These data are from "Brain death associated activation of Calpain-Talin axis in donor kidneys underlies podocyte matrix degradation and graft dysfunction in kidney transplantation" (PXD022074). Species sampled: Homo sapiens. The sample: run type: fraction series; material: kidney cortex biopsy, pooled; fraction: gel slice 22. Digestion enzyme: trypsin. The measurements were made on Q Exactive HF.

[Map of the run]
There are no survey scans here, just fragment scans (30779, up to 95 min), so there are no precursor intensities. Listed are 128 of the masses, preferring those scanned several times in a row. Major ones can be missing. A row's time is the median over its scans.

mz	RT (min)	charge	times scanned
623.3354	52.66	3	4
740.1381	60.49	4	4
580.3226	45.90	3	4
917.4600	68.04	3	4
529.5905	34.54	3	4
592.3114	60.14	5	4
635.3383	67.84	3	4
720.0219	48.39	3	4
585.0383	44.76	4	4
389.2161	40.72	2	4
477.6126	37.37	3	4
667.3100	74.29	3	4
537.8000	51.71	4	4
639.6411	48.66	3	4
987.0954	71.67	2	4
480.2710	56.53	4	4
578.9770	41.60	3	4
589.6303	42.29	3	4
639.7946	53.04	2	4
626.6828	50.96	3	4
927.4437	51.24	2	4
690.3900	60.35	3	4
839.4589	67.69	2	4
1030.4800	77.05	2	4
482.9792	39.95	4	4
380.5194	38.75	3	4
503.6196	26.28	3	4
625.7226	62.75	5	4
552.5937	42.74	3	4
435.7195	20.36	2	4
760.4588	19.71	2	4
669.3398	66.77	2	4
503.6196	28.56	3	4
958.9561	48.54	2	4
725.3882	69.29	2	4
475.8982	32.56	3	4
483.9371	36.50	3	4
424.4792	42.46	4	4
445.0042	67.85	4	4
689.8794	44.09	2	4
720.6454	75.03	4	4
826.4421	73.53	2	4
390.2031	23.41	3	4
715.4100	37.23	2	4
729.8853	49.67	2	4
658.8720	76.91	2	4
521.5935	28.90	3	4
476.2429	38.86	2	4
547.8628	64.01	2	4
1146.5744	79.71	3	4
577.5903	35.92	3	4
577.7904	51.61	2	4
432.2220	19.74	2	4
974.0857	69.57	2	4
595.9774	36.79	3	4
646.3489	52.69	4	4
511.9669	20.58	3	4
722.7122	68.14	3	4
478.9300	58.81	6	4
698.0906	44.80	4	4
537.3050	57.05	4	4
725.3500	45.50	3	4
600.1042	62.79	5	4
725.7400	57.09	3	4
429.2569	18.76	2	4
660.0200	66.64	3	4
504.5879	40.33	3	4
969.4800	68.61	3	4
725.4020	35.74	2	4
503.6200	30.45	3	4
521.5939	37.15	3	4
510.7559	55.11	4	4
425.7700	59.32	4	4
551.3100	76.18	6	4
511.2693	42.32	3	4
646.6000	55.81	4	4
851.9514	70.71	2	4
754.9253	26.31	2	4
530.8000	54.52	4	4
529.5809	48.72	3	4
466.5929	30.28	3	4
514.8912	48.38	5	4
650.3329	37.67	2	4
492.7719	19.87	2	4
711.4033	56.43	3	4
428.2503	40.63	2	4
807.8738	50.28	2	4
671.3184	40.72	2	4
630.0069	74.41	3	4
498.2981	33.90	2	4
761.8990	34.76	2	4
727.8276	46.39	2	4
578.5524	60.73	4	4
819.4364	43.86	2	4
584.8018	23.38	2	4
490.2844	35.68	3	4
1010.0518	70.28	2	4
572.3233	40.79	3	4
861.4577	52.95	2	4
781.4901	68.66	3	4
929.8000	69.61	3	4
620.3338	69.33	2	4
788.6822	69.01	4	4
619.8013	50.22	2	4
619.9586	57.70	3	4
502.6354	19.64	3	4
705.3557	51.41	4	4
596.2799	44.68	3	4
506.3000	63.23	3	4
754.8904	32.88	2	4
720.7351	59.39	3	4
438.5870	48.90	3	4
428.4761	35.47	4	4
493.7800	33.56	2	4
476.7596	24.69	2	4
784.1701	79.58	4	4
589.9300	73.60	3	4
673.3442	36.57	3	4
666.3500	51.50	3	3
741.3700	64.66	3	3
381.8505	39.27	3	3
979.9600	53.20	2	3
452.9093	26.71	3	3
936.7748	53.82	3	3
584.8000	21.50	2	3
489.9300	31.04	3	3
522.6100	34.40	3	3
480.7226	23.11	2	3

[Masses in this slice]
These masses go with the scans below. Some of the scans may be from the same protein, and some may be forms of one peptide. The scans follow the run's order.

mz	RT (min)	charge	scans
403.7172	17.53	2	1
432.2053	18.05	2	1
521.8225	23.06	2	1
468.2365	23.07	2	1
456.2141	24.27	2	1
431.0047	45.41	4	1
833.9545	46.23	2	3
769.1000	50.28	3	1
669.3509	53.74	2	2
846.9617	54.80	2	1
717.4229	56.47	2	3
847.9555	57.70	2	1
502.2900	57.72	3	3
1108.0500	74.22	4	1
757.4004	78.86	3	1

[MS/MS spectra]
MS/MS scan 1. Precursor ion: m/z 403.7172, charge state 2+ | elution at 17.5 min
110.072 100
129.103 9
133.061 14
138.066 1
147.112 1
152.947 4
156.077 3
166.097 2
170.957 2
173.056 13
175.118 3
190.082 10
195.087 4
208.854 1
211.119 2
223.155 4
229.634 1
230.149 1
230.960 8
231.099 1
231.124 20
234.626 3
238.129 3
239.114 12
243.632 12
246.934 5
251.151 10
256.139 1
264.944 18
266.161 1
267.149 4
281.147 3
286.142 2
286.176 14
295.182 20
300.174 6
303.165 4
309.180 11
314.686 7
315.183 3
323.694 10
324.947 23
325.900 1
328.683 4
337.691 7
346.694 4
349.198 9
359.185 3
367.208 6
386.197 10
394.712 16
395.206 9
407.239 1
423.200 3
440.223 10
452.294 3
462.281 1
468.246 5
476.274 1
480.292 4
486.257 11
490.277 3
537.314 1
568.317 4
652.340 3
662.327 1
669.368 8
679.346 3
Identified fragments:
110.072: imm(H)
133.061: y1
173.056: y2-17
190.082: y2
211.119: a2
223.155: int HL-28
230.149: int TK
239.114: b2
243.632: b4-18(2+)
251.151: int HL
266.161: int KH
286.142: y3-17
300.174: b5-18(2+)
303.165: y3
309.180: b5(2+)
328.683: b6-18(2+)
337.691: b6(2+)
349.198: b3-18
367.208: b3
394.712: parent-18(2+)
395.206: parent-17(2+)
423.200: y4-17
440.223: y4
480.292: int TKHL
486.257: b4-18
568.317: y5
652.340: y6-17
669.368: y6
Leading candidate: HTKHLGN - near certain
Source protein: Acyl-coenzyme A thioesterase 13 (ACOT13, Q9NPJ3)

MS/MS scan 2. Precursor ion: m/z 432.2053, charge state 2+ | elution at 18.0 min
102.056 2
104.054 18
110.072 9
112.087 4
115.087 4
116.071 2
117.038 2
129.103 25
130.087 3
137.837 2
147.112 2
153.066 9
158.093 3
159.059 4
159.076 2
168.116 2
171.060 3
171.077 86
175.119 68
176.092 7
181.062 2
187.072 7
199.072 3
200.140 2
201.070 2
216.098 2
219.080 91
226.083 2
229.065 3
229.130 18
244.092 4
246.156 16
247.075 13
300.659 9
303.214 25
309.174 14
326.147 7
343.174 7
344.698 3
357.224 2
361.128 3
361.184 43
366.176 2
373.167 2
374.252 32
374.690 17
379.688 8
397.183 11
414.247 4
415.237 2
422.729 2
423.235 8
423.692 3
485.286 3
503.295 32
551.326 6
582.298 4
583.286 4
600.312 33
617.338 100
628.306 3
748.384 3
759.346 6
Identified fragments:
102.056: imm(E)
104.054: imm(M)
112.087: imm(R-17)
158.093: y1-17
175.119: y1
200.140: int AK
216.098: int NE-28
219.080: a2
226.083: int NE-18
229.065: b2-18
244.092: int NE
247.075: b2
300.659: y5-17(2+)
303.214: y2
309.174: y5(2+)
357.224: y3-17
366.176: y6-17(2+)
374.252: y3
374.690: y6(2+)
423.692: parent-17(2+)
485.286: y4-18
503.295: y4
600.312: y5-17
617.338: y5
748.384: y6
Leading candidate: DMNEAKR - near certain
Source protein: NADH dehydrogenase [ubiquinone] 1 alpha subcomplex subunit 6 (NDUFA6, P56556)

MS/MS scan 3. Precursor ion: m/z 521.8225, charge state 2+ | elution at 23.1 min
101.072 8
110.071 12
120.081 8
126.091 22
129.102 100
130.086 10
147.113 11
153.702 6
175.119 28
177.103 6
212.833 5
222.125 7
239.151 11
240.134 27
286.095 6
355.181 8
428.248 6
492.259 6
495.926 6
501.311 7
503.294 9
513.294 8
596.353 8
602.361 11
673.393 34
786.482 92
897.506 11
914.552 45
Identified fragments:
101.072: imm(Q)
175.119: y1
239.151: b2-18
240.134: b2-17
428.248: int VNLT
503.294: y4
602.361: y5
673.393: y6
786.482: y7
897.506: y8-17
Leading candidate: KQLAVNLTR - near certain
Source protein: Methyltransferase-like protein 25B (METTL25B, Q96FB5)

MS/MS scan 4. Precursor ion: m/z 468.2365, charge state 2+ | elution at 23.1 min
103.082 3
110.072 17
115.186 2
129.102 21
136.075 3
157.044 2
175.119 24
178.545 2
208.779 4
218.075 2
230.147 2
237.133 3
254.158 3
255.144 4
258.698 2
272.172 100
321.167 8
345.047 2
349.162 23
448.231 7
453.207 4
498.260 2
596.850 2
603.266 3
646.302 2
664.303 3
Identified fragments:
110.072: imm(H)
175.119: y1
237.133: int HV
255.144: y2-17
272.172: y2
321.167: a3
349.162: b3
448.231: b4
453.207: int HVTD
646.302: b6-18
664.303: b6
Leading candidate: (+26)-NAHVTDPR - very likely
Source protein: NADH dehydrogenase [ubiquinone] 1 alpha subcomplex subunit 6 (NDUFA6, P56556)

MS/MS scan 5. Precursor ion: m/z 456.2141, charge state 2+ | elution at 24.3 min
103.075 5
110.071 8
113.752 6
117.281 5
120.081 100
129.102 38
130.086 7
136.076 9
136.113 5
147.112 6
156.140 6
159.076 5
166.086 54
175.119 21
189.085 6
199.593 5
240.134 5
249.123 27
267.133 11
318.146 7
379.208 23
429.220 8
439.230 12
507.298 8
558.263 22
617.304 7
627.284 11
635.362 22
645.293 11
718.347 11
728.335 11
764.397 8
Identified fragments:
120.081: imm(F)
159.076: b2
166.086: y1
189.085: int ST
249.123: y2-18
267.133: y2
429.220: b4
558.263: b5
627.284: b6-18
645.293: b6
728.335: b7-18
Leading candidate: ASRNESTF - near certain
Source protein: DNA-directed RNA polymerases I and III subunit RPAC2 (POLR1D, P0DPB6)

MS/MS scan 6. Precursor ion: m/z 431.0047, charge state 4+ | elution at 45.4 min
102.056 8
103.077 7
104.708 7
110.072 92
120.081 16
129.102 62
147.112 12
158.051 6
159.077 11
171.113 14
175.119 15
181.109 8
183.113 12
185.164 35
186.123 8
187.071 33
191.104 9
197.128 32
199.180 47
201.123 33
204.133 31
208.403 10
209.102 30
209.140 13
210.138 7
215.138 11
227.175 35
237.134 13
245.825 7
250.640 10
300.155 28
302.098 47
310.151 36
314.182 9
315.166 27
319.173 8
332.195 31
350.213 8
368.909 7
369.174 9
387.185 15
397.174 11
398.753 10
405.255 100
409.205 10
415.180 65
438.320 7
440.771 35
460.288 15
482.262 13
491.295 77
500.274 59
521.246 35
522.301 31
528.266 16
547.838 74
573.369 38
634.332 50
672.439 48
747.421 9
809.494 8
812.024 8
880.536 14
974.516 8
Identified fragments:
102.056: imm(E)
110.072: imm(H)
129.102: y1-18
147.112: y1
159.077: int GE-28
171.113: b2
181.109: int AH-28
186.123: y2-18
187.071: int GE
197.128: int IT-18
204.133: y2
209.102: int AH
209.140: int HV-28
215.138: int IT
237.134: int HV
300.155: b3
302.098: int GED
310.151: int TAH
314.182: y3-18
315.166: y3-17
332.195: y3
387.185: a4
397.174: b4-18
405.255: y7(2+)
415.180: b4
440.771: y8(2+)
460.288: y4
491.295: y9(2+)
500.274: a5
528.266: b5
547.838: y10(2+)
573.369: y5
672.439: y6
809.494: y7
880.536: y8
Leading candidate: LGEDIVITAHVLKQGK - near certain
Source protein: Acyl-coenzyme A thioesterase 13 (ACOT13, Q9NPJ3)

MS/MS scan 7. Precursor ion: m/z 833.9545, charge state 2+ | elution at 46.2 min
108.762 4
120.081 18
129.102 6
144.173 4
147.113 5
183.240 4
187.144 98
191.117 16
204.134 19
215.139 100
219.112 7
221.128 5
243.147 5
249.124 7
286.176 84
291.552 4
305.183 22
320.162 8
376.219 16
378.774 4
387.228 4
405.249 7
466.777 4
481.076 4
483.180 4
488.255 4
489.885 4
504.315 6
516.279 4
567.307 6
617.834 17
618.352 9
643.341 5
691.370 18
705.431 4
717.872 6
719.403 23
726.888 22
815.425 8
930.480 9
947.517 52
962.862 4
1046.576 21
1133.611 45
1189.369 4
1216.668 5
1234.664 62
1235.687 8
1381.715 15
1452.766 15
Identified fragments:
120.081: imm(F)
129.102: y1-18
147.113: y1
187.144: a2
191.117: int AF-28
204.134: y2
215.139: b2
219.112: int AF
221.128: int FT-28
243.147: int NK
249.124: int FT
286.176: b3
305.183: y3
320.162: int AFT
376.219: y4
504.315: y5
516.279: b5-18
567.307: y11(2+)
617.834: y12(2+)
618.352: y6
691.370: y13(2+)
717.872: y14-18(2+)
719.403: y7
726.888: y14(2+)
930.480: b9-18
947.517: y9
1046.576: y10
1133.611: y11
1216.668: y12-18
1234.664: y12
1381.715: y13
1452.766: y14
Leading candidate: TLAFTSVDLTNKATGK - near certain
Source protein: Acyl-coenzyme A thioesterase 13 (ACOT13, Q9NPJ3)

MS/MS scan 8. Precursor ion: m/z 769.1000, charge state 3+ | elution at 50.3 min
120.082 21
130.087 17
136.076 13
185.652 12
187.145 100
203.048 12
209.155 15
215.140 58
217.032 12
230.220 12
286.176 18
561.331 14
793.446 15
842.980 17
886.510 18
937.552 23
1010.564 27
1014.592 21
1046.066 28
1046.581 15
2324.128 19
Against scan 7, this peptide measures about 638.38 Da heavier. The peaks in common include scan 7's b2 and b3. Shifted by that mass, divided by the ion's charge: that scan's y4 to 1014.592 (y10 here), y11(2+) to 886.510 (y17(2+) here), y13(2+) to 1010.564 (y19(2+) here), y14(2+) to 1046.066 (y20(2+) here).
Identified fragments:
120.082: imm(F)
187.145: a2
215.140: b2
286.176: b3
793.446: y15(2+)
842.980: y16(2+)
886.510: y17(2+)
1010.564: y19(2+)
1014.592: y10
1046.066: y20(2+)
Leading candidate: TLAFTSVDLTNKATGKLIAQGR - very likely
Source protein: Acyl-coenzyme A thioesterase 13 (ACOT13, Q9NPJ3)

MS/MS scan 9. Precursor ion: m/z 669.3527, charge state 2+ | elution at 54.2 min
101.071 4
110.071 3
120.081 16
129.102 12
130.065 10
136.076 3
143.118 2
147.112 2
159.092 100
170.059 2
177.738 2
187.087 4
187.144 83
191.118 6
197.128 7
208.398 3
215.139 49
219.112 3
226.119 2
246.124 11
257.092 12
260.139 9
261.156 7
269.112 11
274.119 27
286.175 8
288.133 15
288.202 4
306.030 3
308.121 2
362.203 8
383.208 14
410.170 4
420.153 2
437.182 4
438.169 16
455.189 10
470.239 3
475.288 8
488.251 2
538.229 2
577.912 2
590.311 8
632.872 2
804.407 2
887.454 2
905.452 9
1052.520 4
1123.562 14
Relative to scan 7, the neutral mass is about 329.20 Da lighter. The peaks in common include scan 7's b2, b3 and y1. Shifted by that mass: that scan's y11 to 804.407 (y7 here), y12 to 905.452 (y8 here), y13 to 1052.520 (y9 here), y14 to 1123.562 (y10 here).
Identified fragments:
120.081: imm(F)
129.102: y1-18
147.112: y1
187.144: a2
191.118: int AF-28
197.128: b2-18
215.139: b2
219.112: int AF
261.156: y2
286.175: b3
362.203: y3
475.288: y4
590.311: y5
804.407: y7
887.454: y8-18
905.452: y8
1052.520: y9
1123.562: y10
Leading candidate: TLAFTS(fo)VDLTNK - very likely
Source protein: Acyl-coenzyme A thioesterase 13 (ACOT13, Q9NPJ3)

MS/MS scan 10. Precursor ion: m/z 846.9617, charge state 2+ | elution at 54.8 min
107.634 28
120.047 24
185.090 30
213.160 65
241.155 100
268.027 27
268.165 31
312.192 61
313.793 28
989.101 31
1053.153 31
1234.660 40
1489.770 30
Identified fragments:
213.160: a2
241.155: b2
312.192: b3
1234.660: y12
1489.770: b14
Leading candidate: (+26)-TLAFTSVDLTNKATGK - toss-up
Source protein: Acyl-coenzyme A thioesterase 13 (ACOT13, Q9NPJ3), if the peptide is right

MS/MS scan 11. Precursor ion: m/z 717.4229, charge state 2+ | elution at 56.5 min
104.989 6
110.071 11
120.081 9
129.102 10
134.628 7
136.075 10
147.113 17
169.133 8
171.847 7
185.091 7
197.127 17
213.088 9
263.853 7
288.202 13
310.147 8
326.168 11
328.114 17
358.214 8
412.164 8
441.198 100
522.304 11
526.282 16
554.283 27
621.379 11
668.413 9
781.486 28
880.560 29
Identified fragments:
110.071: imm(H)
129.102: y1-18
147.113: y1
169.133: a2
197.127: b2
326.168: b3
441.198: b4
526.282: a5
554.283: b5
668.413: y6
781.486: y7
880.560: y8
Leading candidate: (+26)-LGEDIVITAHVLK - very likely
Source protein: Acyl-coenzyme A thioesterase 13 (ACOT13, Q9NPJ3)

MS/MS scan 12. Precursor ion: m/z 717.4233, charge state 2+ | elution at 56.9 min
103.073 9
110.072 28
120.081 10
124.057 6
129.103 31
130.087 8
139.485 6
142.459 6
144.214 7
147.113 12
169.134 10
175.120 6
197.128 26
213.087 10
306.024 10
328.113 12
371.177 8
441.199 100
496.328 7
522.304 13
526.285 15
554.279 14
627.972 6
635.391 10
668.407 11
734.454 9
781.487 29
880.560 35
The same precursor as scan 11 and at about the same time. Shared peaks include scan 11's b2, b4, b5, y1, y6, y7 and y8.
Identified fragments:
110.072: imm(H)
129.103: y1-18
130.087: y1-17
147.113: y1
169.134: a2
197.128: b2
441.199: b4
496.328: y4
526.285: a5
554.279: b5
668.407: y6
781.487: y7
880.560: y8
Leading candidate: (+26)-LGEDIVITAHVLK - very likely
Source protein: Acyl-coenzyme A thioesterase 13 (ACOT13, Q9NPJ3)

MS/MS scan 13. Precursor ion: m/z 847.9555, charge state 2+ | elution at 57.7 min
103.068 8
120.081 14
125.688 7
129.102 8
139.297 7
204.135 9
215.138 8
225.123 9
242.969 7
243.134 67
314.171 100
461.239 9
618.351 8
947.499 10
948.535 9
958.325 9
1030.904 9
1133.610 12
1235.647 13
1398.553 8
Identified fragments:
120.081: imm(F)
129.102: y1-18
204.135: y2
215.138: a2
225.123: b2-18
243.134: b2
314.171: b3
461.239: b4
618.351: y6
947.499: y9
1133.610: y11
Leading candidate: (fo)-TLAFTSVDLTNKATGK - long shot / T(fo)LAFTSVDLTNKATGK - long shot
The doubt is over which residue is modified.
Source protein: Acyl-coenzyme A thioesterase 13 (ACOT13, Q9NPJ3), if the peptide is right

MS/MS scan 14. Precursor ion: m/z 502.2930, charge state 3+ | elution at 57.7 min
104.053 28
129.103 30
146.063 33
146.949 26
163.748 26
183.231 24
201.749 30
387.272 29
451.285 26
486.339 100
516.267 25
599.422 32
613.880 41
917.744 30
Identified fragments:
104.053: imm(M)
387.272: y3
486.339: y4
599.422: y5
613.880: y11(2+)
Leading candidate: MFLRGDSVIVVLR - very likely
Source protein: Small nuclear ribonucleoprotein Sm D2 (SNRPD2, P62316)

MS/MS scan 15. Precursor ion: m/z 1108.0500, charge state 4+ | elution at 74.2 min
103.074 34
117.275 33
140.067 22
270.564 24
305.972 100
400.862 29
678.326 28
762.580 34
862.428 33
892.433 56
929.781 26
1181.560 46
Identified fragments:
678.326: y5
862.428: y7
892.433: b15(2+)
1181.560: y10
Leading candidate: VIC(cam)EMKVEEEHTNAIGTLHGGLTATLVDNISTMALLC(cam)TER picked at isotope +2 - toss-up / VIC(cam)EMKVEEEHTN(deam)AIGTLHGGLTATLVDNISTMALLC(cam)TER picked at isotope +1 - long shot / VIC(cam)EMKVEEEHTNAIGTLHGGLTATLVDN(deam)ISTMALLC(cam)TER picked at isotope +1 - long shot
Deamidation and a 13C precursor both add about 1 Da.
Source protein: Acyl-coenzyme A thioesterase 13 (ACOT13, Q9NPJ3), if the peptide is right

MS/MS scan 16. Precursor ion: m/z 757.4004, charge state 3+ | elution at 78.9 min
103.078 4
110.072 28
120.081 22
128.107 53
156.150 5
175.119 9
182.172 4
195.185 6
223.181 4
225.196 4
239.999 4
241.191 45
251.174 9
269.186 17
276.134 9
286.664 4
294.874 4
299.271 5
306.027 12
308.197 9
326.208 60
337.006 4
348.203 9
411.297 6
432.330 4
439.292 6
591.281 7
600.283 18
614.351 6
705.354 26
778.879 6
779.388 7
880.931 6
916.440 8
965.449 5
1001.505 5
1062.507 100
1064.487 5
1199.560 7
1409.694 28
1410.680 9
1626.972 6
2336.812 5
Identified fragments:
110.072: imm(H)
120.081: imm(F)
128.107: a1
175.119: y1
241.191: a2
251.174: b2-18
269.186: b2
276.134: int AGF
308.197: b3-18
326.208: b3
348.203: int PLH
411.297: a4
439.292: b4
591.281: y10-18(2+)
600.283: y10(2+)
705.354: y12(2+)
778.879: y13(2+)
880.931: y15(2+)
916.440: y16(2+)
965.449: y8
1001.505: y18(2+)
1062.507: y9
1199.560: y10
1409.694: y12
Leading candidate: (ac)-LLGLAGFFPLHPMMITNAER - likely
Source protein: Small ribosomal subunit protein bS16m (MRPS16, Q9Y3D3), if the peptide is right

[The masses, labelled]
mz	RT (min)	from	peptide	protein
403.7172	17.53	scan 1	HTKHLGN	ACOT13
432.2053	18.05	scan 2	DMNEAKR	NDUFA6
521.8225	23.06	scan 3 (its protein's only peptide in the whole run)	KQLAVNLTR	METTL25B (rests on one peptide)
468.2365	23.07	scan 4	(+26)-NAHVTDPR	NDUFA6
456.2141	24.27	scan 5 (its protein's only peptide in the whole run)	ASRNESTF	POLR1D (rests on one peptide)
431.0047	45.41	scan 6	LGEDIVITAHVLKQGK	ACOT13
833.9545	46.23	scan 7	TLAFTSVDLTNKATGK	ACOT13
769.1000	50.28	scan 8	TLAFTSVDLTNKATGKLIAQGR	ACOT13
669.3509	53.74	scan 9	TLAFTS(fo)VDLTNK	ACOT13
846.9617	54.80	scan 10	(+26)-TLAFTSVDLTNKATGK (only a guess)	ACOT13, if the peptide is right
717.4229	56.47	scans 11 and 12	(+26)-LGEDIVITAHVLK	ACOT13
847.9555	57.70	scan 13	(fo)-TLAFTSVDLTNKATGK (only a guess)	ACOT13, if the peptide is right
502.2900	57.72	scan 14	MFLRGDSVIVVLR	SNRPD2
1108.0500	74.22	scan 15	VIC(cam)EMKVEEEHTNAIGTLHGGLTATLVDNISTMALLC(cam)TER picked at isotope +2 (only a guess)	ACOT13, if the peptide is right
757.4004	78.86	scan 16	(ac)-LLGLAGFFPLHPMMITNAER (uncertain)	MRPS16, if the peptide is right

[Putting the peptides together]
- Scans 1, 6, 7, 8, 9, 11 and 12: 6 peptides of Acyl-coenzyme A thioesterase 13 (ACOT13, Q9NPJ3). These scans cover residues 96-140 of its 140 residues. Scans 10, 13 and 15 may belong here too.
- Scans 2 and 4: 2 peptides of NADH dehydrogenase [ubiquinone] 1 alpha subcomplex subunit 6 (NDUFA6, P56556). These scans cover residues 24-30 and 70-77 of its 128 residues.